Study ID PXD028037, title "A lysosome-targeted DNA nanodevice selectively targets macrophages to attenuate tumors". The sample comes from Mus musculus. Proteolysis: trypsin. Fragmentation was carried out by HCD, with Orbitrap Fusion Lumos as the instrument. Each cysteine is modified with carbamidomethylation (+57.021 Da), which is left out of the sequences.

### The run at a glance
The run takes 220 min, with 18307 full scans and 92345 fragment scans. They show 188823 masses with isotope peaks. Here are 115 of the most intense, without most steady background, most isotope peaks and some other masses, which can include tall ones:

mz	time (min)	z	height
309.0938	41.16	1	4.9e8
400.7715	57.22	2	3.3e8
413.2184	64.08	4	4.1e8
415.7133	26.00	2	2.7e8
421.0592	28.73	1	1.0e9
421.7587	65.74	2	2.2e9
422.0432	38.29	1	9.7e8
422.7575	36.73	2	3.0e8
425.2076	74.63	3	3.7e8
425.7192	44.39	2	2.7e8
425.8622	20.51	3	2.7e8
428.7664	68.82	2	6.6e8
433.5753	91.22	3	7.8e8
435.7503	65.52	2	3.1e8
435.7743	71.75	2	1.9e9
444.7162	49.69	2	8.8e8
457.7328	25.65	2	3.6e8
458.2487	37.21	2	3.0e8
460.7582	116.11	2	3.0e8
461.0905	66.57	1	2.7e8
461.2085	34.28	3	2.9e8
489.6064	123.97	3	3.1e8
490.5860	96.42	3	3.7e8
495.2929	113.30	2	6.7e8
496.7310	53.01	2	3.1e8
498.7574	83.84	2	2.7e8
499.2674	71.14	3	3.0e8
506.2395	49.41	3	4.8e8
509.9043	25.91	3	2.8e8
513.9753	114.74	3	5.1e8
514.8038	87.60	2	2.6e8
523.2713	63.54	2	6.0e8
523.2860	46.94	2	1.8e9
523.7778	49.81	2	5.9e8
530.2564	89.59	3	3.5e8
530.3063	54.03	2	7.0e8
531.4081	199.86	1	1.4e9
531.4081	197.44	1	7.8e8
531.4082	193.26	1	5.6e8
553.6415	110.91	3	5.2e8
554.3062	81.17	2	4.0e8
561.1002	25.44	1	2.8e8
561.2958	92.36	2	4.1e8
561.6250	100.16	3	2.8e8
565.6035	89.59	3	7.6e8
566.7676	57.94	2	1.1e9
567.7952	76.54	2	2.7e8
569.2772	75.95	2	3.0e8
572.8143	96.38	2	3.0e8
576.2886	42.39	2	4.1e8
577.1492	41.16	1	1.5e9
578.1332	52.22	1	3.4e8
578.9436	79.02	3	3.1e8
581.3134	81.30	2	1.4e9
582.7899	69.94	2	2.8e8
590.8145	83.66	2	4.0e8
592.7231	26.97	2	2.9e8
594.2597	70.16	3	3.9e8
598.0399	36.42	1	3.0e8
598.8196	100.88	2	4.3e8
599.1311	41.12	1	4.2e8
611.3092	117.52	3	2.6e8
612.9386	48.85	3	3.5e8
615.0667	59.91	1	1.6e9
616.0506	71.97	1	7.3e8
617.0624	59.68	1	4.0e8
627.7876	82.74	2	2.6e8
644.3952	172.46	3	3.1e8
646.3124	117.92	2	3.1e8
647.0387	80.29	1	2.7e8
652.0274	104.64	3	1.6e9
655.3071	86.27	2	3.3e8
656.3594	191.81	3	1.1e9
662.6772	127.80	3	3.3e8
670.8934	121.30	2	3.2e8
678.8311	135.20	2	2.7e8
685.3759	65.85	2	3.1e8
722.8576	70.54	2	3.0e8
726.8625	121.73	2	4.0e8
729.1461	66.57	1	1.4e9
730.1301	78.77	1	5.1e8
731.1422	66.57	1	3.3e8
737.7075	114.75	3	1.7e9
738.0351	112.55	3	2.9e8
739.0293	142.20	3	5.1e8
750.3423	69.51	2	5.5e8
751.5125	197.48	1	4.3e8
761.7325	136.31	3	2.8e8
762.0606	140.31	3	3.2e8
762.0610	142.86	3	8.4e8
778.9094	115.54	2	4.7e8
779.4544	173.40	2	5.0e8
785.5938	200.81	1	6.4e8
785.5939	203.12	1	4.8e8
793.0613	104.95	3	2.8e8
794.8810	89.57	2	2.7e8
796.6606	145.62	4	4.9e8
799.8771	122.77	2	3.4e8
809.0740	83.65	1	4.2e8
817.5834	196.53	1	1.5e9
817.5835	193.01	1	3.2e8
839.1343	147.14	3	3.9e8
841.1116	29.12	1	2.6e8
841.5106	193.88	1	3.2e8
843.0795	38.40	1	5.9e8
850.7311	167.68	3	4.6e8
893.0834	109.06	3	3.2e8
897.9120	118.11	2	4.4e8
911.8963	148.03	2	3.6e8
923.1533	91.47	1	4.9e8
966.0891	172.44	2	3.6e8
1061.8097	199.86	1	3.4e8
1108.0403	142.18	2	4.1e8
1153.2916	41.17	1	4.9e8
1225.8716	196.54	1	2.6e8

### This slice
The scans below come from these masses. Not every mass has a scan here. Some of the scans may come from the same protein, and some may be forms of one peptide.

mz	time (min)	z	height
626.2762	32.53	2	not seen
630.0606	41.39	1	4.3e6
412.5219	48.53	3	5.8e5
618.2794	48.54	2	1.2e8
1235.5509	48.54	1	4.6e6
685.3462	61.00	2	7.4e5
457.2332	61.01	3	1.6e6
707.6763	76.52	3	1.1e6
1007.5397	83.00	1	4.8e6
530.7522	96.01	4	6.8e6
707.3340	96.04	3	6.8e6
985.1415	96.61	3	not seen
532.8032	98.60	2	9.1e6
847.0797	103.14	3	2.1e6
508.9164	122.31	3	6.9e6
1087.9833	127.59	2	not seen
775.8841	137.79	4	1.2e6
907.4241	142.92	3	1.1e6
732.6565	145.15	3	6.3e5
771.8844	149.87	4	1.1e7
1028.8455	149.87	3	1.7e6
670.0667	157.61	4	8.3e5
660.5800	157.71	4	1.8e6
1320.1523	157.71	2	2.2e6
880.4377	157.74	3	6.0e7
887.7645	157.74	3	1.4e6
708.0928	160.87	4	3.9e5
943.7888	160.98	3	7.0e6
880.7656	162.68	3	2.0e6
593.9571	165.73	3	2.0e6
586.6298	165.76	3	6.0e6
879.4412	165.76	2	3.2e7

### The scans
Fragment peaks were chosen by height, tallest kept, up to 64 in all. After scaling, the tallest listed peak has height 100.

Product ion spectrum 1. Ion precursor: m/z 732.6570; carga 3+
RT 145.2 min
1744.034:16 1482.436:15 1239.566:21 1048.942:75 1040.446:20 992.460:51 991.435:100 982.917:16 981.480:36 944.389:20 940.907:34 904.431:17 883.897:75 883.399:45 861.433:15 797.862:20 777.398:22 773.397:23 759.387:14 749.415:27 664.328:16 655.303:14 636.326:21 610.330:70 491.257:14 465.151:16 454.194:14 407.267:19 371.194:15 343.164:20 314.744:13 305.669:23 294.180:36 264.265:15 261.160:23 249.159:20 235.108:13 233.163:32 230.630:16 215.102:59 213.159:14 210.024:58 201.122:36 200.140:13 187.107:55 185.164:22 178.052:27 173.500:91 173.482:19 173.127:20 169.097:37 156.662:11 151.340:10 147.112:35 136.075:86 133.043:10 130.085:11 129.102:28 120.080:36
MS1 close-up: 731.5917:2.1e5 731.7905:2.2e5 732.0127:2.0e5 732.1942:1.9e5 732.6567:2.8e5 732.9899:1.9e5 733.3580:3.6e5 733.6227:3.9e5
Identified fragments: 147.112: y1 +K, 294.180: y2 +F, 407.267: y3 +L, 636.326: y5 +ND, 749.415: y6 +L, 797.862: y13^2, 883.399: y15^2 +GN, 940.907: y16^2 +D, 991.435: y17^2 +T, 1048.942: y18^2 +D, 215.102: b2 +VD, 129.102: y1-H2O, 130.085: y1-NH3, 982.917: y17-NH3^2, 1040.446: y18-NH3^2, 187.107: a2, 120.080: imm(F), 133.043: imm(C(cam)), 136.075: imm(Y), 883.897: y15^2 13C
Rank 1: VDTDGNGYISCNELNDLFK with a sodium ion in place of a proton (+21.982 Da); the site is not settled, 90%
Source protein: Plastin-2 (Lcp1, Q61233)

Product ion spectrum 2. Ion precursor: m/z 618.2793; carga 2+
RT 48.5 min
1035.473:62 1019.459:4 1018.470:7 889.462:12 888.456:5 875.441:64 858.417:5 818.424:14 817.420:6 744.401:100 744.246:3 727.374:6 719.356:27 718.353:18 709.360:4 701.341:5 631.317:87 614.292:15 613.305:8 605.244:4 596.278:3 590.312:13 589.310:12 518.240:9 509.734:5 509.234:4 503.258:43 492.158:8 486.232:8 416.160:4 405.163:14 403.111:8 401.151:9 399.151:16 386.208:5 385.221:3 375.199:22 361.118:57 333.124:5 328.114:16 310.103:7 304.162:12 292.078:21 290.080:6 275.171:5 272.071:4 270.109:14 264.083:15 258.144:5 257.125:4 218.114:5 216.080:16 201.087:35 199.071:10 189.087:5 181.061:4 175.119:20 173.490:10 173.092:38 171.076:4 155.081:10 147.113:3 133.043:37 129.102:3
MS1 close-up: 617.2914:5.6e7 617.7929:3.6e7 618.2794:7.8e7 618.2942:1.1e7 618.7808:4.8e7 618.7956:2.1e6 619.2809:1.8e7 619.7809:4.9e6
Identified fragments: 175.119: y1 +R, 304.162: y2 +E, 375.199: y3 +A, 503.258: y4 +Q, 631.317: y5 +Q, 744.401: y6 +L, 875.441: y7 +M, 1035.473: y8 +C, 518.240: y8^2, 201.087: b2 +AE, 361.118: b3 +C, 492.158: b4 +M, 605.244: b5 +L, 486.232: y4-NH3, 613.305: y5-H2O, 614.292: y5-NH3, 727.374: y6-NH3, 858.417: y7-NH3, 509.234: y8-H2O^2, 173.092: a2, 333.124: a3, 257.125: internal QQ, 264.083: internal CM-CO, 272.071: internal EC-H2O, 290.080: internal EC, 292.078: internal CM, 405.163: internal CML, 133.043: imm(C(cam)), 509.734: y8-H2O^2 13C
Rank 1: AECMLQQAER, 99%
Source protein: Plastin-2 (Lcp1, Q61233)
Looks chimeric with: ESEAVEWQQK/2 at m/z 617.29, with 147.113: y1, 275.171: y2, 589.310: y4, 718.353: y5, 817.420: y6, 888.456: y7

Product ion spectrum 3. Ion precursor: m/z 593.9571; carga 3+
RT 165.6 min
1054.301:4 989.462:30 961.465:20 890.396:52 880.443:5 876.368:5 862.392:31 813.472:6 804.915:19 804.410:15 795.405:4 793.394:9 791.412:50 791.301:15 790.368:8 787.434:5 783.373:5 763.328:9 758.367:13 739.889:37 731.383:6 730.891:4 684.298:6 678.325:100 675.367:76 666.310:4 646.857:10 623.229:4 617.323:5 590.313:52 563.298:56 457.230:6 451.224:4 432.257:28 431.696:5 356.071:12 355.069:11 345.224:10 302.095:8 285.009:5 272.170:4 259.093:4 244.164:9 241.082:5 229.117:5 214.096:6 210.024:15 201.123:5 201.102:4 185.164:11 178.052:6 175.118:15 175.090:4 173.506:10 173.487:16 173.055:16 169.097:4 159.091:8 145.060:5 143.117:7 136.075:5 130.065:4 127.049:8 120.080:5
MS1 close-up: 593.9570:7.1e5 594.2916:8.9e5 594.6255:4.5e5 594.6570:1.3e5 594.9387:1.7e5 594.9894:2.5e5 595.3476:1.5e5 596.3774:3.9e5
Identified fragments: none made
Rank 1: none found

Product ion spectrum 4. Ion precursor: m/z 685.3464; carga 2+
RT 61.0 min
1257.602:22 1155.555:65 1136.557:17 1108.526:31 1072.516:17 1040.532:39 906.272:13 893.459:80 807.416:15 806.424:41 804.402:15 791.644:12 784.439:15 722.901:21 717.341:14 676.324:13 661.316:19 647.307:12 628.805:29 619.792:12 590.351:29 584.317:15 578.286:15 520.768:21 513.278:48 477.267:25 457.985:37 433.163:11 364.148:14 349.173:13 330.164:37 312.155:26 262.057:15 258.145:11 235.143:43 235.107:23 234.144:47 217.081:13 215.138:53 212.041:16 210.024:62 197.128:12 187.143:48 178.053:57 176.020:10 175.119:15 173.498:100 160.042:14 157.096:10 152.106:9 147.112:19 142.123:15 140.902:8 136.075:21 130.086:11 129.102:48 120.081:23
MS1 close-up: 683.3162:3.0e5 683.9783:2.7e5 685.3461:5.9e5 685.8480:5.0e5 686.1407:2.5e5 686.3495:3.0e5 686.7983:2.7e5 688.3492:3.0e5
Identified fragments: 147.112: y1 +K, 234.144: y2 +S, 349.173: y3 +D, 477.267: y4 +K, 590.351: y5 +I, 806.424: y7 +TD, 893.459: y8 +S, 1040.532: y9 +F, 520.768: y9^2, 1155.555: y10 +N(+0.98), 578.286: y10^2, 628.805: y11^2 +T, 215.138: b2 +IT, 330.164: b3 +N(+0.98), 1136.557: b10, 129.102: y1-H2O, 130.086: y1-NH3, 619.792: y11-H2O^2, 197.128: b2-H2O, 312.155: b3-H2O, 647.307: b6-H2O, 187.143: a2, 217.081: internal TN(+0.98), 235.107: internal FS, 364.148: internal TN(+0.98)F, 120.081: imm(F)
Rank 1: ITN(+0.98)FSTDIKDSK, 99%
Source protein: Plastin-2 (Lcp1, Q61233)

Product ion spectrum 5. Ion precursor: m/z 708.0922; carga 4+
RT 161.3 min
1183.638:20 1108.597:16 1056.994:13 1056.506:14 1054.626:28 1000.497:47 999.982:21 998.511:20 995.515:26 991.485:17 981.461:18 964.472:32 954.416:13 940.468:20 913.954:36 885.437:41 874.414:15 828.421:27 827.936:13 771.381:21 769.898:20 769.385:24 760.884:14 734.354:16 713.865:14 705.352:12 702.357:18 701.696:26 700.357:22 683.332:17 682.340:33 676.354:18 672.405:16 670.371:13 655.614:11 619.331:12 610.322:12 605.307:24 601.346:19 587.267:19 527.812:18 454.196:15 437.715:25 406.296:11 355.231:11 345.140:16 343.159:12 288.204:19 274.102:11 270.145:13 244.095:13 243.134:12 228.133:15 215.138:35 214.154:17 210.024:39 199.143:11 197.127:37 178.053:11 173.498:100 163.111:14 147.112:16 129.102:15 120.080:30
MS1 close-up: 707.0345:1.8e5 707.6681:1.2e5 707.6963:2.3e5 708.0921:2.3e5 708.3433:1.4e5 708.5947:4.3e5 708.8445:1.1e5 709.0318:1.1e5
Identified fragments: 147.112: y1 +K, 885.437: y7, 998.511: y8 +I, 1183.638: y10 +GK, 713.865: y12^2 +QD, 771.381: y13^2 +D, 913.954: y16^2 +GDL, 964.472: y17^2 +T, 999.982: y18^2 +A, 243.134: b2 +EI, 587.267: b5 +TEN, 700.357: b6 +L, 129.102: y1-H2O, 1108.597: y9-H2O, 705.352: y12-NH3^2, 991.485: y18-NH3^2, 1056.506: y19-H2O^2, 1056.994: y19-NH3^2, 682.340: b6-H2O, 683.332: b6-NH3, 215.138: a2, 274.102: internal TGD, 345.140: internal TEN, 120.080: imm(F)
Rank 1: EITENLMATGDLDQDGKISFDEFIK, 99%
Source protein: Plastin-2 (Lcp1, Q61233)

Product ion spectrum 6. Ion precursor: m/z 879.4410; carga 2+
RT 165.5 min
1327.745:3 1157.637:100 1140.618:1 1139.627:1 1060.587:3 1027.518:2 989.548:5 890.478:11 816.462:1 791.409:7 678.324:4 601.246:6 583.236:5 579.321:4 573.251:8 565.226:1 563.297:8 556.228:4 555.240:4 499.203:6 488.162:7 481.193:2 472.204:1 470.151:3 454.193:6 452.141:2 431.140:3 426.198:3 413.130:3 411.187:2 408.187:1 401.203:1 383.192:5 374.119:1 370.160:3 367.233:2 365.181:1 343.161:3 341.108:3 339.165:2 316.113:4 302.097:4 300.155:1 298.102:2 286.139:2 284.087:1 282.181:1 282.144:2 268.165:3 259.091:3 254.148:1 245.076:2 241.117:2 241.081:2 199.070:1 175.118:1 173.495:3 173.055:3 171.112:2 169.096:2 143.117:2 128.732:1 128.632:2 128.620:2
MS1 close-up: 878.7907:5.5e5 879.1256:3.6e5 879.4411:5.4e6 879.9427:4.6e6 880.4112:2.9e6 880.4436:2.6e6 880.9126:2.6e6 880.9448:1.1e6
Identified fragments: 175.118: y1 +R, 563.297: y5, 678.324: y6 +D, 791.409: y7 +I, 890.478: y8 +V, 989.548: y9 +V, 1060.587: y10 +A, 1157.637: y11 +P, 579.321: y11^2, 1327.745: y13 +GI, 173.055: b2 +GD, 302.097: b3 +E, 431.140: b4 +E, 488.162: b5 +G, 601.246: b6 +I, 1139.627: y11-H2O, 1140.618: y11-NH3, 284.087: b3-H2O, 413.130: b4-H2O, 470.151: b5-H2O, 583.236: b6-H2O, 573.251: a6, 143.117: internal GI-CO, 169.096: internal PA, 171.112: internal GI, 241.081: internal EE-H2O, 245.076: internal DE, 259.091: internal EE, 268.165: internal GIP, 282.144: internal EGI-H2O, 282.181: internal IPA, 298.102: internal EEG-H2O, 300.155: internal EGI, 316.113: internal EEG, 367.233: internal PAVV, 374.119: internal DEE
Rank 1: GDEEGIPAVVIDMSGLR, 99%
Source protein: Plastin-2 (Lcp1, Q61233)

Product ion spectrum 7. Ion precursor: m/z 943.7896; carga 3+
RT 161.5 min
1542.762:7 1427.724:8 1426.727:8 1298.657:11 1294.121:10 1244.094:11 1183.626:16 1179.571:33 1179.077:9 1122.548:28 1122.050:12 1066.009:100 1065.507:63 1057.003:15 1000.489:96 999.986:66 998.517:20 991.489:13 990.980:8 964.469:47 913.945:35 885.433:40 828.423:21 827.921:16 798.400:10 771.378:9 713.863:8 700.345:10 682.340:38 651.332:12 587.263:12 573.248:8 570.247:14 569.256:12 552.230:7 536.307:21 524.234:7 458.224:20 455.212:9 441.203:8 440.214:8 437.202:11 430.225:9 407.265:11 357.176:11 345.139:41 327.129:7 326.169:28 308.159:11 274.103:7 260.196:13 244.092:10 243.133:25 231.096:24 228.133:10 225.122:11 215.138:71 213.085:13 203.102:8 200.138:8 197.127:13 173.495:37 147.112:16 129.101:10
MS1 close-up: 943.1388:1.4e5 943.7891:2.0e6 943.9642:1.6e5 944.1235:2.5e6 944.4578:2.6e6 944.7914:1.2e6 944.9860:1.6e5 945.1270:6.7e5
The same neutral mass as scan 5, in a different charge state and at about the same time. The peaks in common include that scan's y7, y8, y10, y12^2, y13^2, y16^2, y17^2 and y18^2.
Identified fragments: 147.112: y1 +K, 260.196: y2 +I, 407.265: y3 +F, 536.307: y4 +E, 651.332: y5 +D, 326.169: y5^2, 798.400: y6 +F, 885.433: y7 +S, 998.517: y8 +I, 1183.626: y10 +GK, 1298.657: y11 +D, 1426.727: y12 +Q, 713.863: y12^2, 771.378: y13^2 +D, 827.921: y14^2 +L, 913.945: y16^2 +GD, 964.469: y17^2 +T, 999.986: y18^2 +A, 1065.507: y19^2 +M, 1122.050: y20^2 +L, 1179.077: y21^2 +N, 1294.121: y23^2 +TE, 243.133: b2 +EI, 587.263: b5 +TEN, 700.345: b6 +L, 129.101: y1-H2O, 990.980: y18-H2O^2, 991.489: y18-NH3^2, 1057.003: y19-NH3^2, 225.122: b2-H2O, 455.212: b4-H2O, 569.256: b5-H2O, 570.247: b5-NH3, 682.340: b6-H2O, 215.138: a2, 200.138: internal NL-CO, 203.102: internal TE-CO, 213.085: internal TE-H2O, 228.133: internal NL, 231.096: internal TE, 244.092: internal EN, 274.103: internal TGD, 327.129: internal TEN-H2O, 345.139: internal TEN, 357.176: internal ENL, 458.224: internal ITEN, 828.423: y14^2 13C, 1000.489: y18^2 13C, 1066.009: y19^2 13C, 1122.548: y20^2 13C, 1427.724: y12 13C
Rank 1: EITENLMATGDLDQDGKISFDEFIK, 99%
Source protein: Plastin-2 (Lcp1, Q61233)

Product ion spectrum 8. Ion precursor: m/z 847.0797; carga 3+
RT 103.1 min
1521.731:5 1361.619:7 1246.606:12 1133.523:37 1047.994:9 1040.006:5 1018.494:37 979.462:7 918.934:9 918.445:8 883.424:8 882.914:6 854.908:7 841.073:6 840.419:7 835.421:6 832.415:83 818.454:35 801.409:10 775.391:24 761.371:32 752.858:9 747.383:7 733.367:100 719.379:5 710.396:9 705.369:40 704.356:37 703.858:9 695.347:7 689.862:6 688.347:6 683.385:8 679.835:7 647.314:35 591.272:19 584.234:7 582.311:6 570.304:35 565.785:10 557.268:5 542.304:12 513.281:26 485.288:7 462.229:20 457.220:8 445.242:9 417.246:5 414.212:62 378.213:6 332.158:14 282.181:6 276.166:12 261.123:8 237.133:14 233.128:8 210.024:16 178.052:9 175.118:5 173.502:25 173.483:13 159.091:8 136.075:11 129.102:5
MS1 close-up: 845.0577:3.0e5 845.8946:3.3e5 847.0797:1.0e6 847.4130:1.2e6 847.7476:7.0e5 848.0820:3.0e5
Identified fragments: 175.118: y1 +R, 276.166: y2 +T, 462.229: y4 +GE, 591.272: y5 +E, 704.356: y6 +L, 775.391: y7 +A, 832.415: y8 +G, 1018.494: y9 +W, 1133.523: y10 +D, 1246.606: y11 +I, 1361.619: y12 +D, 979.462: y17^2, 1047.994: y18^2 +H, 261.123: b2 +YP, 332.158: b3 +A, 445.242: b4 +L, 710.396: b6 +HK, 647.314: b11^2, 703.858: b12^2 +I, 1521.731: b13 +D, 761.371: b13^2, 882.914: b15^2 +WG, 918.445: b16^2 +A, 695.347: b12-NH3^2, 752.858: b13-NH3^2, 233.128: a2, 417.246: a4, 841.073: prec-H2O^3, 282.181: internal PAL, 584.234: internal PENQD, 136.075: imm(Y), 159.091: imm(W)
Rank 1: YPALHKPENQDIDWGALEGETR, 99%
Source protein: Plastin-2 (Lcp1, Q61233)

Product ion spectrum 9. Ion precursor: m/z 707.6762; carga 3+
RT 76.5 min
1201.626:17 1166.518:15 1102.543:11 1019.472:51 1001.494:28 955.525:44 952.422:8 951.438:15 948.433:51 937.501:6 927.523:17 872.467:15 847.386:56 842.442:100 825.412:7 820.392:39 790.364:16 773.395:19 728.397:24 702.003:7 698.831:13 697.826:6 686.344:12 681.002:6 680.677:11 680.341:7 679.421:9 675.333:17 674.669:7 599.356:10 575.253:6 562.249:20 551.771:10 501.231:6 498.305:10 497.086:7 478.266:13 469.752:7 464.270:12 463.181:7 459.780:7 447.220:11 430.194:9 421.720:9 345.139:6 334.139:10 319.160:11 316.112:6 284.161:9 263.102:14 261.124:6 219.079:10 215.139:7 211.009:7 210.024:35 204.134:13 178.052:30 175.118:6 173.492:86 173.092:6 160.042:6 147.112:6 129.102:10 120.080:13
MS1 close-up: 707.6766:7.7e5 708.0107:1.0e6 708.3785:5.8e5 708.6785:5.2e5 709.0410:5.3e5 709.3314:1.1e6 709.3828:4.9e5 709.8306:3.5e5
Identified fragments: 147.112: y1 +K, 204.134: y2 +G, 319.160: y3 +D, 447.220: y4 +Q, 562.249: y5 +D, 675.333: y6 +L, 790.364: y7 +D, 847.386: y8 +G, 948.433: y9 +T, 1019.472: y10 +A, 1166.518: y11 +M(+15.99), 498.305: b4, 599.356: b5 +T, 728.397: b6 +E, 842.442: b7 +N, 421.720: b7^2, 955.525: b8 +L, 478.266: b8^2, 1102.543: b9 +M(+15.99), 551.771: b9^2, 129.102: y1-H2O, 430.194: y4-NH3, 501.231: y10-H2O^2, 120.080: b2-NH3^2, 825.412: b7-NH3, 937.501: b8-H2O, 469.752: b8-NH3^2, 927.523: a8, 686.344: prec-CH4SO^3, 702.003: prec-NH3^3, 173.092: internal AT, 215.139: internal IT, 219.079: internal M(+15.99)A, 345.139: internal TEN
Rank 1: VREITENLM(+15.99)ATGDLDQDGK, 99%
Source protein: Plastin-2 (Lcp1, Q61233)

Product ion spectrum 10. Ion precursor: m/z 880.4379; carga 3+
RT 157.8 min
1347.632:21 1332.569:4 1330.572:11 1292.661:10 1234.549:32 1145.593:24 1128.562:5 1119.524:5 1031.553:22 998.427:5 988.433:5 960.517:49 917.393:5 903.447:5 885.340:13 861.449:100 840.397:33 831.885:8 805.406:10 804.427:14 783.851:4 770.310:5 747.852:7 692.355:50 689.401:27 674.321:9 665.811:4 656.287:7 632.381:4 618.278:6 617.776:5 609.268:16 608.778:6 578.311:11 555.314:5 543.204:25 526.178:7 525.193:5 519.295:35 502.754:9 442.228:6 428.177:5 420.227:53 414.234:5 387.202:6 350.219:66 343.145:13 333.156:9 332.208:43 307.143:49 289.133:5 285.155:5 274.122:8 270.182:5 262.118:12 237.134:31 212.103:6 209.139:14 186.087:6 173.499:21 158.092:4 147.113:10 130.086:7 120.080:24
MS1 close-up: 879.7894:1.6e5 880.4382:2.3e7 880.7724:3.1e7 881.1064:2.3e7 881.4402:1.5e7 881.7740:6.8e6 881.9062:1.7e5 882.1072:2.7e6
Identified fragments: 147.113: y1 +K, 307.143: y2 +C, 420.227: y3 +L, 519.295: y4 +V, 632.381: y5 +I, 689.401: y6 +G, 804.427: y7 +D, 861.449: y8 +G, 960.517: y9 +V, 1031.553: y10 +A, 1145.593: y11 +N, 1292.661: y12 +F, 237.134: b2 +HV, 350.219: b3 +I, 578.311: b5 +PM, 692.355: b6 +N, 903.447: b8 +PN, 502.754: b9^2 +T, 1119.524: b10 +D, 1234.549: b11 +D, 617.776: b11^2, 1347.632: b12 +L, 674.321: b12^2, 747.852: b13^2 +F, 840.397: b15^2 +NA, 130.086: y1-NH3, 289.133: y2-H2O, 1128.562: y11-NH3, 332.208: b3-H2O, 608.778: b11-H2O^2, 609.268: b11-NH3^2, 665.811: b12-NH3^2, 831.885: b15-NH3^2, 209.139: a2, 158.092: internal NA-CO, 186.087: internal NA, 212.103: internal NP, 262.118: internal FN, 270.182: internal GIV, 274.122: internal LC, 285.155: internal NAV, 333.156: internal FNA, 343.145: internal PMN, 428.177: internal PNTD, 543.204: internal PNTDD, 656.287: internal PNTDDL, 120.080: imm(F), 618.278: b11^2 13C
Rank 1: HVIPMNPNTDDLFNAVGDGIVLCK, 99%
Source protein: Plastin-2 (Lcp1, Q61233)

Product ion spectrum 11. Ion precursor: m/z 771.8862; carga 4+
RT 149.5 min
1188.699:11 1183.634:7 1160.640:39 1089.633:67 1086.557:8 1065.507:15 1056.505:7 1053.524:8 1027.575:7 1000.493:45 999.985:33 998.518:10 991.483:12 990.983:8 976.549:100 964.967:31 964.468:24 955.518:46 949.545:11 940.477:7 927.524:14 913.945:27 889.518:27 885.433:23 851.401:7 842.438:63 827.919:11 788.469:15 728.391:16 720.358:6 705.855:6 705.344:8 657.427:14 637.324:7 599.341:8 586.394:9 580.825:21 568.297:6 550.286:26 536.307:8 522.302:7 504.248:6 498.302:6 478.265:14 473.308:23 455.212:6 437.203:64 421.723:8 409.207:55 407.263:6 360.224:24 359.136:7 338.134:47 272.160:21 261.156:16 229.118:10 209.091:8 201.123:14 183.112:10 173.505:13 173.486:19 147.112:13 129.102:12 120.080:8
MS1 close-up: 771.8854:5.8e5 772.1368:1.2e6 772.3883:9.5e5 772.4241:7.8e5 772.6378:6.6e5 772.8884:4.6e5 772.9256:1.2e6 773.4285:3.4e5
Compared with scan 7, this peptide measures about 255.17 Da heavier. Recurring here: that scan's y7, y8, y10, y14^2, y16^2, y17^2, y18^2 and y19^2. Moved by the same mass: scan 7's b2 to 498.302 (b4 here), b5 to 842.438 (b7 here), b6 to 955.518 (b8 here).
Identified fragments: 147.112: y1 +K, 407.263: y3 +FI, 536.307: y4 +E, 885.433: y7 +SFD, 998.518: y8 +I, 1183.634: y10 +GK, 827.919: y14^2, 913.945: y16^2 +GD, 964.468: y17^2 +T, 999.985: y18^2 +A, 1065.507: y19^2 +M, 498.302: b4, 728.391: b6 +TE, 842.438: b7 +N, 421.723: b7^2, 955.518: b8 +L, 478.265: b8^2, 1086.557: b9 +M, 129.102: y1-H2O, 705.344: y12-NH3^2, 990.983: y18-H2O^2, 991.483: y18-NH3^2, 1056.505: y19-H2O^2, 120.080: b2-NH3^2, 927.524: a8, 964.967: y17^2 13C, 1000.493: y18^2 13C
Rank 1: VREITENLMATGDLDQDGKISFDEFIK, 99%
Source protein: Plastin-2 (Lcp1, Q61233)

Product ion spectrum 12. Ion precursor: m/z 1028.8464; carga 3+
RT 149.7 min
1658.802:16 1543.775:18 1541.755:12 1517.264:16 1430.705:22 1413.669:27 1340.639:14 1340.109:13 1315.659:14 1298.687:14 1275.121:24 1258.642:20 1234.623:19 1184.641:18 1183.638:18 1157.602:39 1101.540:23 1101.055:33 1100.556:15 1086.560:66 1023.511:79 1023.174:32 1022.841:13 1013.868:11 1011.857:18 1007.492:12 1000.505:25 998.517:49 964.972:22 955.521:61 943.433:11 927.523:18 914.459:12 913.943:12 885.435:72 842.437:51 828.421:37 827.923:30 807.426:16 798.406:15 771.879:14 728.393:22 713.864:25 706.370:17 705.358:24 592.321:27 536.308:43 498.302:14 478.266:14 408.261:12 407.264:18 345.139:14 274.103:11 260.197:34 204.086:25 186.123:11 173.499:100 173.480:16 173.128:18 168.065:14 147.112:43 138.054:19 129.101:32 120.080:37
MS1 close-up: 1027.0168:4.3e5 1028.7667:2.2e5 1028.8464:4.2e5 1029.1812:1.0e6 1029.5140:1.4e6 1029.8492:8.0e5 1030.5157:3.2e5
The same neutral mass as scan 11, at another charge and at about the same time. Recurring here: scan 11's y1, y3, y4, y7, y8, y10, y14^2 and y16^2.
Identified fragments: 147.112: y1 +K, 260.197: y2 +I, 407.264: y3 +F, 536.308: y4 +E, 798.406: y6 +FD, 885.435: y7 +S, 998.517: y8 +I, 1183.638: y10 +GK, 592.321: y10^2, 713.864: y12^2 +QD, 1541.755: y13 +D, 827.923: y14^2 +L, 913.943: y16^2 +GD, 498.302: b4, 728.393: b6 +TE, 842.437: b7 +N, 955.521: b8 +L, 478.266: b8^2, 1086.560: b9 +M, 1157.602: b10 +A, 1258.642: b11 +T, 1315.659: b12 +G, 1430.705: b13 +D, 1543.775: b14 +L, 1658.802: b15 +D, 1100.556: b20^2, 1275.121: b23^2 +SFD, 129.101: y1-H2O, 705.358: y12-NH3^2, 120.080: b2-NH3^2, 1413.669: b13-NH3, 927.523: a8, 1022.841: prec-H2O^3, 1023.174: prec-NH3^3, 186.123: internal GK, 274.103: internal TGD, 345.139: internal TEN, 828.421: y14^2 13C, 1023.511: prec-NH3^3 13C, 1101.055: b20^2 13C, 1184.641: y10 13C
Rank 1: VREITENLMATGDLDQDGKISFDEFIK, 99%
Source protein: Plastin-2 (Lcp1, Q61233)

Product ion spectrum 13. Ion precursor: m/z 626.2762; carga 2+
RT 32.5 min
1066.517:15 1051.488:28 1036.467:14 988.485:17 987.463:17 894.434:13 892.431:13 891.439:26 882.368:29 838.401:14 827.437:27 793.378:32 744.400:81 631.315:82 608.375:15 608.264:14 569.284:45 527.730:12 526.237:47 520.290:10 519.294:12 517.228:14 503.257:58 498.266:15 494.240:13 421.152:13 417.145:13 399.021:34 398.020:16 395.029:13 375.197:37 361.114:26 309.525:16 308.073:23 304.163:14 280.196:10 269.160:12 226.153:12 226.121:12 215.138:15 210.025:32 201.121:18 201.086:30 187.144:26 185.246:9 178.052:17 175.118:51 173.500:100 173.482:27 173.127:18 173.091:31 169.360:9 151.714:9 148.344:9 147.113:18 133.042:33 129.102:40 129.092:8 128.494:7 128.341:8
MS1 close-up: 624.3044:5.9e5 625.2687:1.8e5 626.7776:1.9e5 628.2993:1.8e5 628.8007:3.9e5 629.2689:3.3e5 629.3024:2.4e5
Compared with scan 2, this peptide measures about 15.99 Da heavier. Recurring here: scan 2's b2, b3, y1, y2, y3, y4, y5 and y6. Moved by the same mass, divided by the ion's charge: that scan's y7 to 891.439, y8^2 to 526.237.
Identified fragments: 175.118: y1 +R, 304.163: y2 +E, 375.197: y3 +A, 503.257: y4 +Q, 631.315: y5 +Q, 744.400: y6 +L, 891.439: y7 +M(+15.99), 526.237: y8^2 +C, 201.086: b2 +AE, 361.114: b3 +C, 827.437: y7-CH4SO, 987.463: y8-CH4SO, 494.240: y8-CH4SO^2, 517.228: y8-H2O^2, 173.091: a2, 133.042: imm(C(cam))
Rank 1: AECM(+15.99)LQQAER, 99%
Source protein: Plastin-2 (Lcp1, Q61233)

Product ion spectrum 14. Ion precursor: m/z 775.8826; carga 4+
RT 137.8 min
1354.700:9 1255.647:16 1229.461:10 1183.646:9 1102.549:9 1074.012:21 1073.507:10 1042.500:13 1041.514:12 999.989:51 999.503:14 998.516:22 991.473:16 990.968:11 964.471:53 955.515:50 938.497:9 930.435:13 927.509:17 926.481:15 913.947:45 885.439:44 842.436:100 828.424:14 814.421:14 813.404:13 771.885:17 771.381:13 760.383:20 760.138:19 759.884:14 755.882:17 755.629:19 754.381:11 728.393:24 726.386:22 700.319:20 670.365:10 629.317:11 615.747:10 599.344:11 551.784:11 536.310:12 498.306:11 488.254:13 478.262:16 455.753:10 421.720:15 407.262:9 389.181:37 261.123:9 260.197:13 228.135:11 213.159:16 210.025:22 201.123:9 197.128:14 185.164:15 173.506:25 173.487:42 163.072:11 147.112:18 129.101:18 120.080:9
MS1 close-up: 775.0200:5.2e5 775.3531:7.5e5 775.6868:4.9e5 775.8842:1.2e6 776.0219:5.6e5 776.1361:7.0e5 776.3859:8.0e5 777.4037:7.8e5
Relative to scan 12, this peptide measures about 15.98 Da heavier. Recurring here: scan 12's y1, y2, y3, y4, y7, y8, y10 and y16^2. Moved by the same mass: scan 12's b9 to 1102.549.
Identified fragments: 147.112: y1 +K, 260.197: y2 +I, 407.262: y3 +F, 536.310: y4 +E, 885.439: y7 +SFD, 998.516: y8 +I, 1183.646: y10 +GK, 771.381: y13^2 +DQD, 913.947: y16^2 +GDL, 964.471: y17^2 +T, 999.989: y18^2 +A, 1073.507: y19^2 +M(+15.99), 498.306: b4, 599.344: b5 +T, 728.393: b6 +E, 842.436: b7 +N, 421.720: b7^2, 955.515: b8 +L, 478.262: b8^2, 1102.549: b9 +M(+15.99), 551.784: b9^2, 129.101: y1-H2O, 990.968: y18-H2O^2, 991.473: y18-NH3^2, 120.080: b2-NH3^2, 938.497: b8-NH3, 629.317: b11-NH3^2, 771.885: b14-NH3^2, 759.884: prec-CH4SO^4, 201.123: internal IS, 228.135: internal NL, 760.138: prec-CH4SO^4 13C, 760.383: prec-CH4SO^4 13C2, 1074.012: y19^2 13C
Rank 1: VREITENLM(+15.99)ATGDLDQDGKISFDEFIK, 99%
Source protein: Plastin-2 (Lcp1, Q61233)

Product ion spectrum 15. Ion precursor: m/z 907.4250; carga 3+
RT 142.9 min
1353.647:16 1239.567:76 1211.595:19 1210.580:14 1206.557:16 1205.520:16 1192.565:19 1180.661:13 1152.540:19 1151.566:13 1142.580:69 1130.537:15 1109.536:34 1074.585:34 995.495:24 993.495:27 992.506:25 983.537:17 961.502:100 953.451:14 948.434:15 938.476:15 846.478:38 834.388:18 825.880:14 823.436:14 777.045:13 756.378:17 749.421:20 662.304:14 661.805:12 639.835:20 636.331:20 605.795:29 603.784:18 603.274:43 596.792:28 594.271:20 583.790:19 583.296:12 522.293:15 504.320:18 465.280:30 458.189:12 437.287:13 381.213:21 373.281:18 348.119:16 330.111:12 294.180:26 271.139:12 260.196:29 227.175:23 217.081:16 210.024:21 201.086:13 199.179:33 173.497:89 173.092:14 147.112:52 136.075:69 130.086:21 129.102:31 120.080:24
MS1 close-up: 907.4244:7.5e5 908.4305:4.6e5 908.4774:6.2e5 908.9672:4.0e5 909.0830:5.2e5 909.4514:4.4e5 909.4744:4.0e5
Relative to scan 1, the neutral mass is about 524.30 Da heavier. Recurring here: scan 1's y1, y2, y5 and y6.
Identified fragments: 147.112: y1 +K, 294.180: y2 +F, 522.293: y4 +DL, 636.331: y5 +N, 749.421: y6 +L, 992.506: y8 +NE, 1152.540: y9 +C, 1239.567: y10 +S, 201.086: b2 +EA, 1205.520: b12, 603.274: b12^2, 129.102: y1-H2O, 130.086: y1-NH3, 594.271: b12-H2O^2, 173.092: a2, 120.080: imm(F), 136.075: imm(Y)
Rank 1: EAFAKVDTDGNGYISCNELNDLFK, 90%
Source protein: Plastin-2 (Lcp1, Q61233)

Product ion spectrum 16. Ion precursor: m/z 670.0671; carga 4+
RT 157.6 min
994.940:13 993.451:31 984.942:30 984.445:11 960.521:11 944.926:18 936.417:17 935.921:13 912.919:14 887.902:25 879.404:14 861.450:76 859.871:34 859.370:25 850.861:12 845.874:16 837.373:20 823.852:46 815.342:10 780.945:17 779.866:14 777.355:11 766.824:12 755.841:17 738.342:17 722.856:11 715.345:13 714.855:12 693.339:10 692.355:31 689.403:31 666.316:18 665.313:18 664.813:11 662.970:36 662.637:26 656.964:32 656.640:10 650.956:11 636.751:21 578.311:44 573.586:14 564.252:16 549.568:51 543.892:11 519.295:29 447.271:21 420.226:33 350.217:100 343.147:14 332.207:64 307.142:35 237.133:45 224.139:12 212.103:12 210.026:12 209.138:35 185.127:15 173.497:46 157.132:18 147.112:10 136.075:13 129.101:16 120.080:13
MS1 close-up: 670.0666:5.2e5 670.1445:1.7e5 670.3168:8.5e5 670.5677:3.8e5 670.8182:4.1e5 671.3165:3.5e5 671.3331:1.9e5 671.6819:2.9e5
Relative to scan 10, the neutral mass is about 37.95 Da heavier. The peaks in common include that scan's b6, y1, y2, y3, y4, y6, y8 and y9. Shifted by that mass, divided by the ion's charge: that scan's b11^2 to 636.751, b13^2 to 766.824, b15^2 to 859.370.
Identified fragments: 147.112: y1 +K, 307.142: y2 +C, 420.226: y3 +L, 519.295: y4 +V, 689.403: y6 +GI, 861.450: y8 +GD, 960.521: y9 +V, 779.866: y14^2, 837.373: y15^2 +D, 887.902: y16^2 +T, 944.926: y17^2 +N, 993.451: y18^2 +P, 237.133: b2 +HV, 350.217: b3 +I, 447.271: b4 +P, 224.139: b4^2, 578.311: b5 +M, 692.355: b6 +N, 636.751: b11^2, 766.824: b13^2 +LF, 823.852: b14^2 +N, 859.370: b15^2 +A, 994.940: b18^2 +VGD, 129.101: y1-H2O, 935.921: y17-H2O^2, 936.417: y17-NH3^2, 984.445: y18-H2O^2, 984.942: y18-NH3^2, 332.207: b3-H2O, 815.342: b14-NH3^2, 850.861: b15-NH3^2, 209.138: a2, 212.103: internal NP, 120.080: imm(F), 859.871: b15^2 13C
Rank 1: HVIPMNPNTDDLFNAVGDGIVLCK, carrying a calcium ion in place of two protons (+37.947 Da) at an undetermined site, 90%
Source protein: Plastin-2 (Lcp1, Q61233)

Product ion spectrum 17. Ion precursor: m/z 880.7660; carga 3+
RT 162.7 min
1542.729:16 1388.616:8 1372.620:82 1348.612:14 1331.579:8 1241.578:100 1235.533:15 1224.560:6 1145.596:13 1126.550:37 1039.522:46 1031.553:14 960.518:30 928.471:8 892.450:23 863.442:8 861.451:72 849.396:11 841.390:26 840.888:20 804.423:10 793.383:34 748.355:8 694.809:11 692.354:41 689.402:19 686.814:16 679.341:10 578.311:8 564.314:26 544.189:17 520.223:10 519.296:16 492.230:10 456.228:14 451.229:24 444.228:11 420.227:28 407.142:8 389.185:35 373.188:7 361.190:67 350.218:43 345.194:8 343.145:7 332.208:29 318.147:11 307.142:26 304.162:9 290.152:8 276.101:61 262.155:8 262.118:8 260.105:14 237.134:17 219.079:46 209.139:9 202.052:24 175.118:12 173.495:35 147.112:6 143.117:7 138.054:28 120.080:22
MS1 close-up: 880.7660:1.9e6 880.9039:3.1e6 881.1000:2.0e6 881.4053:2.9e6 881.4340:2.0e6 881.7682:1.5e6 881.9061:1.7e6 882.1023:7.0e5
Compared with scan 10, the neutral mass is about 0.98 Da heavier. Recurring here: that scan's y3, y4, y6, y7, y8, y9, y10 and y11. Shifted by that mass, divided by the ion's charge: scan 10's b11 to 1235.533, b12 to 1348.612, b13^2 to 748.355, b15^2 to 840.888.
Identified fragments: 147.112: y1 +K, 307.142: y2 +C, 420.227: y3 +L, 519.296: y4 +V, 689.402: y6 +GI, 804.423: y7 +D, 861.451: y8 +G, 960.518: y9 +V, 1031.553: y10 +A, 1145.596: y11 +N, 237.134: b2 +HV, 350.218: b3 +I, 578.311: b5 +PM, 692.354: b6 +N, 1235.533: b11, 1348.612: b12 +L, 748.355: b13^2 +F, 840.888: b15^2 +NA, 332.208: b3-H2O, 1331.579: b12-NH3, 209.139: a2, 343.145: internal PMN, 373.188: internal VLC, 456.228: internal IPMN, 544.189: internal PN(+0.98)TDD, 120.080: imm(F), 841.390: b15^2 13C
Rank 1: HVIPMNPN(+0.98)TDDLFNAVGDGIVLCK, 90%
Source protein: Plastin-2 (Lcp1, Q61233)

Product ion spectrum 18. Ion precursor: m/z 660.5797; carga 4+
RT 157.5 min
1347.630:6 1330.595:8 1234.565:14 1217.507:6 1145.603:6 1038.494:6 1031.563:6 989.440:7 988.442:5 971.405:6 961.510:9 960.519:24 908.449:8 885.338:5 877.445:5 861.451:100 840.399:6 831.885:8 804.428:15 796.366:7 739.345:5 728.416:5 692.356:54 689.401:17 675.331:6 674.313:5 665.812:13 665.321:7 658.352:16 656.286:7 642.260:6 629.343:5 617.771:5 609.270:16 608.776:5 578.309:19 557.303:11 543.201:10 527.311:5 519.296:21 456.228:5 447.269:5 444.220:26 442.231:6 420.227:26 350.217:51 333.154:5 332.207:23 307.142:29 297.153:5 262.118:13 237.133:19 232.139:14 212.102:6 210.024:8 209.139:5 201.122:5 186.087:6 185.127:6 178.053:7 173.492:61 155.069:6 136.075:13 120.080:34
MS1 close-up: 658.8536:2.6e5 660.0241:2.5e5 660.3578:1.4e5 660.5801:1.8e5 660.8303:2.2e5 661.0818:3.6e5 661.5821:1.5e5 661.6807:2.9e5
The same neutral mass as scan 10, in a different charge state and at about the same time. The peaks in common include that scan's y3, y4, y6, y7, y8, y9, y10 and y11.
Identified fragments: 307.142: y2 +CK, 420.227: y3 +L, 519.296: y4 +V, 689.401: y6 +GI, 804.428: y7 +D, 861.451: y8 +G, 960.519: y9 +V, 1031.563: y10 +A, 1145.603: y11 +N, 237.133: b2 +HV, 350.217: b3 +I, 447.269: b4 +P, 578.309: b5 +M, 692.356: b6 +N, 1234.565: b11, 617.771: b11^2, 1347.630: b12 +L, 674.313: b12^2, 840.399: b15^2 +FNA, 332.207: b3-H2O, 675.331: b6-NH3, 1217.507: b11-NH3, 608.776: b11-H2O^2, 609.270: b11-NH3^2, 1330.595: b12-NH3, 665.321: b12-H2O^2, 665.812: b12-NH3^2, 739.345: b13-NH3^2, 796.366: b14-NH3^2, 831.885: b15-NH3^2, 209.139: a2, 186.087: internal NA, 212.102: internal NP, 262.118: internal FN, 333.154: internal FNA, 456.228: internal IPMN, 543.201: internal PNTDD, 656.286: internal PNTDDL, 120.080: imm(F)
Rank 1: HVIPMNPNTDDLFNAVGDGIVLCK, 99%
Source protein: Plastin-2 (Lcp1, Q61233)
Looks chimeric with: LALETTVLVESYTLPDGR/3 at m/z 659.69, with 185.127: b2, 232.139: y2, 444.220: y4, 557.303: y5, 658.352: y6, 728.416: b7, 908.449: y8

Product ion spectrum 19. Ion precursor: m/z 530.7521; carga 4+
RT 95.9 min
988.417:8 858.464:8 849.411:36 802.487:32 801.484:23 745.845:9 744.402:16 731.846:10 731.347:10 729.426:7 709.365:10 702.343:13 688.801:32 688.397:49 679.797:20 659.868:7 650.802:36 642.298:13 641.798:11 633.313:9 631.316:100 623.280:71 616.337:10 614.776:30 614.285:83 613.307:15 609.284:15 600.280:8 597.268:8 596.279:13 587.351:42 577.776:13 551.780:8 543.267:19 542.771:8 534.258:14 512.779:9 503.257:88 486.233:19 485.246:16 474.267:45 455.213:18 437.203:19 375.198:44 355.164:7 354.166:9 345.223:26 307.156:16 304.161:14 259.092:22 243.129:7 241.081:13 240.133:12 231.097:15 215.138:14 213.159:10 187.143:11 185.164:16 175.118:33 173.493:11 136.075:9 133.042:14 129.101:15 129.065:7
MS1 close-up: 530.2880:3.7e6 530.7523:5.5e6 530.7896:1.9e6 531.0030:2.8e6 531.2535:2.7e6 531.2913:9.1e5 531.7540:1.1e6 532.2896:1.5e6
Relative to scan 2, this peptide measures about 884.44 Da heavier. The peaks in common include scan 2's y1, y2, y3, y4, y5 and y6.
Identified fragments: 175.118: y1 +R, 304.161: y2 +E, 375.198: y3 +A, 503.257: y4 +Q, 631.316: y5 +Q, 744.402: y6 +L, 543.267: b9^2, 623.280: b10^2 +C, 688.801: b11^2 +M, 485.246: y4-H2O, 486.233: y4-NH3, 243.129: y4-H2O^2, 613.307: y5-H2O, 614.285: y5-NH3, 307.156: y5-H2O^2, 240.133: b2-H2O, 355.164: b3-H2O, 534.258: b9-H2O^2, 679.797: b11-H2O^2, 133.042: imm(C(cam))
Rank 1: EKDDIQRAECMLQQAER, 99%
Source protein: Plastin-2 (Lcp1, Q61233)
Looks chimeric with: EELTLEGIR/2 at m/z 530.29, with 259.092: b2, 345.223: y3, 474.267: y4, 587.351: y5, 688.397: y6, 801.484: y7

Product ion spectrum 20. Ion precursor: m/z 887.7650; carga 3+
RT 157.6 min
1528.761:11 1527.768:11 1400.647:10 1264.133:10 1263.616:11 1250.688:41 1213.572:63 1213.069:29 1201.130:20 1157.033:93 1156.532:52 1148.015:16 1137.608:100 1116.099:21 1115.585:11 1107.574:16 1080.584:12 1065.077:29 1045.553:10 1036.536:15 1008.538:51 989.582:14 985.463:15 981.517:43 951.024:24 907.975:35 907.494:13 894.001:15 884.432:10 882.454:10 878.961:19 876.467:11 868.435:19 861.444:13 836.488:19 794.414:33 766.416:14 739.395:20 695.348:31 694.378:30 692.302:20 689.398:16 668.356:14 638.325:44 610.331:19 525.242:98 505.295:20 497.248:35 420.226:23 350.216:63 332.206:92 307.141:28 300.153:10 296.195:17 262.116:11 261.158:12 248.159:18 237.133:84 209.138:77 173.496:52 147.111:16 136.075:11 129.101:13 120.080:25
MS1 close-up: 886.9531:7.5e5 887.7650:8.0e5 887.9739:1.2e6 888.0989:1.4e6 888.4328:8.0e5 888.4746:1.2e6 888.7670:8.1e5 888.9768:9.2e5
Identified fragments: 147.111: y1 +K, 307.141: y2 +C, 420.226: y3 +L, 689.398: y6 +GIV, 985.463: y18^2, 1156.532: y21^2 +PMN, 1213.069: y22^2 +I, 237.133: b2 +HV, 350.216: b3 +I, 129.101: y1-H2O, 1148.015: y21-NH3^2, 332.206: b3-H2O, 209.138: a2, 120.080: imm(F), 1157.033: y21^2 13C, 1213.572: y22^2 13C
Rank 1: HVIPMNPNTDDLFNAVGDGIVLCK + a sodium ion in place of a proton (+21.982 Da) (site open), 40%
Source protein: Plastin-2 (Lcp1, Q61233), if the peptide is right

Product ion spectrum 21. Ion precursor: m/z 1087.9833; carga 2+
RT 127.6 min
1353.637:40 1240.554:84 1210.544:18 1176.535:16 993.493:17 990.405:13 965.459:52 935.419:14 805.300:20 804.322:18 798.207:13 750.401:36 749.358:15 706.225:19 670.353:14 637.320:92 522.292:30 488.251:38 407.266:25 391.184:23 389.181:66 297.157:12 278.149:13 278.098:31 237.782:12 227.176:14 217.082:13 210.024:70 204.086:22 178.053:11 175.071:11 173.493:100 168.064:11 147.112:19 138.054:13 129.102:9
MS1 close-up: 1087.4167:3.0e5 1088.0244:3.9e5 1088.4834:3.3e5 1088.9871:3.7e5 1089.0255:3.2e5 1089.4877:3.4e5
Identified fragments: 147.112: y1 +K, 407.266: y3 +LF, 522.292: y4 +D, 637.320: y5 +N(+0.98), 750.401: y6 +L, 993.493: y8 +NE, 1240.554: y10 +SC, 1353.637: y11 +I, 935.419: b9, 129.102: y1-H2O, 804.322: b8-H2O, 805.300: b8-NH3
Rank 1: VDTDGNGYISCNELN(+0.98)DLFK, 90%
Source protein: Plastin-2 (Lcp1, Q61233)

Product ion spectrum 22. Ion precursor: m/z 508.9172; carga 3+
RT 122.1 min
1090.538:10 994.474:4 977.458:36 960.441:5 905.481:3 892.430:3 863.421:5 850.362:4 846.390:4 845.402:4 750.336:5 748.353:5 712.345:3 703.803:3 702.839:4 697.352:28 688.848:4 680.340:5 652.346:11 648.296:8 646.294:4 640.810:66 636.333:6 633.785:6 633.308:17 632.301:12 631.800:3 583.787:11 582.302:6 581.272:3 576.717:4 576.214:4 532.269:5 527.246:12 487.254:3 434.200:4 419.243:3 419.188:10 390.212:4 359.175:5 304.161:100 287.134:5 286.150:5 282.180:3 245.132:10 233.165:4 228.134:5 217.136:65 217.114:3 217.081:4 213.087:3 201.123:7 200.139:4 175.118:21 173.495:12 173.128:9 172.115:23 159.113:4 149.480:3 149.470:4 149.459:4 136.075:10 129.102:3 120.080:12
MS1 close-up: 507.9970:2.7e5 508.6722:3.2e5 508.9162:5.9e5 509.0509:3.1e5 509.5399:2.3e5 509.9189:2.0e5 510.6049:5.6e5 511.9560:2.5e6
Identified fragments: none made
Rank 1: no reliable match

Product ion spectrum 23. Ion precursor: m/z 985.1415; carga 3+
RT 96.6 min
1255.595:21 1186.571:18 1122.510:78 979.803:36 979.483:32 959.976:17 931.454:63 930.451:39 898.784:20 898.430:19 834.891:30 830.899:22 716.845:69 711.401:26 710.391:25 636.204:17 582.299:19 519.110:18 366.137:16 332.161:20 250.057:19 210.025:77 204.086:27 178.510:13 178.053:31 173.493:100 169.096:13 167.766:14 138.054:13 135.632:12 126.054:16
Compared with scan 8, the neutral mass is about 414.19 Da heavier. Recurring here: scan 8's b3 and b6. Moved by the same mass, divided by the ion's charge: that scan's y17^2 to 1186.571 (y20^2 here).
Identified fragments: 716.845: y12^2, 830.899: y14^2 +ID, 1122.510: y19^2, 1186.571: y20^2 +K, 898.430: y23^3 +ALH, 332.161: b3 +YPA, 582.299: b5 +LH, 710.391: b6 +K
Rank 1: YPALHKPENQDIDWGALEGETREER, 60%
Source protein: Plastin-2 (Lcp1, Q61233), if the peptide is right

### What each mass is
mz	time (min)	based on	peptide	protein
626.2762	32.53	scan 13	AECM(+15.99)LQQAER	Lcp1
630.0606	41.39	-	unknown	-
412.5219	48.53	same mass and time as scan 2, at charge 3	AECMLQQAER	Lcp1
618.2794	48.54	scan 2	AECMLQQAER	Lcp1
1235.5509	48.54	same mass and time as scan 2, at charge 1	AECMLQQAER	Lcp1
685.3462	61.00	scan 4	ITN(+0.98)FSTDIKDSK	Lcp1
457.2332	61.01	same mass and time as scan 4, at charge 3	ITN(+0.98)FSTDIKDSK	Lcp1
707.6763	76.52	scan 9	VREITENLM(+15.99)ATGDLDQDGK	Lcp1
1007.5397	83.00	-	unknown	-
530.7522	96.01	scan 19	EKDDIQRAECMLQQAER	Lcp1
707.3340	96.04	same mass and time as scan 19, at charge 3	EKDDIQRAECMLQQAER	Lcp1
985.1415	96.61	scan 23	YPALHKPENQDIDWGALEGETREER (uncertain)	Lcp1, if the peptide is right
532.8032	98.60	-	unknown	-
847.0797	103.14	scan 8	YPALHKPENQDIDWGALEGETR	Lcp1
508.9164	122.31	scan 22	unknown	-
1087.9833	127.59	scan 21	VDTDGNGYISCNELN(+0.98)DLFK	Lcp1
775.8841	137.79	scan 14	VREITENLM(+15.99)ATGDLDQDGKISFDEFIK	Lcp1
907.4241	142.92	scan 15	EAFAKVDTDGNGYISCNELNDLFK	Lcp1
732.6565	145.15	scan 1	VDTDGNGYISCNELNDLFK and a sodium ion in place of a proton (+21.982 Da), position not fixed by the fragments	Lcp1
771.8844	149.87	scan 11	VREITENLMATGDLDQDGKISFDEFIK	Lcp1
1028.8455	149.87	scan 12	VREITENLMATGDLDQDGKISFDEFIK	Lcp1
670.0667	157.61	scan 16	HVIPMNPNTDDLFNAVGDGIVLCK with a calcium ion in place of two protons (+37.947 Da); the site is not settled	Lcp1
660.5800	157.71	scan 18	HVIPMNPNTDDLFNAVGDGIVLCK	Lcp1
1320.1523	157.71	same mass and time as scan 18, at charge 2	HVIPMNPNTDDLFNAVGDGIVLCK	Lcp1
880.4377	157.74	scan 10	HVIPMNPNTDDLFNAVGDGIVLCK	Lcp1
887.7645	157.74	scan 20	HVIPMNPNTDDLFNAVGDGIVLCK plus a sodium ion in place of a proton (+21.982 Da), site not determined (only a guess)	Lcp1, if the peptide is right
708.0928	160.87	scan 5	EITENLMATGDLDQDGKISFDEFIK	Lcp1
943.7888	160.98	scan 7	EITENLMATGDLDQDGKISFDEFIK	Lcp1
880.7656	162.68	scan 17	HVIPMNPN(+0.98)TDDLFNAVGDGIVLCK	Lcp1
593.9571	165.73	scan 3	unknown	-
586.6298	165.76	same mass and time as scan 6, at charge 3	GDEEGIPAVVIDMSGLR	Lcp1
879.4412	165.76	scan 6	GDEEGIPAVVIDMSGLR	Lcp1

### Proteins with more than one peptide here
- Scans 1, 2, 4, 5, 6, 7, 8, 9, 10, 11, 12, 13, 14, 15, 16, 17, 18, 19 and 21: 11 peptides of Plastin-2 (Lcp1, Q61233). These scans cover residues 16-39, 50-76, 142-165, 286-297, 310-343 and 374-395 of its 627 residues. Scans 20 and 23 may belong here too.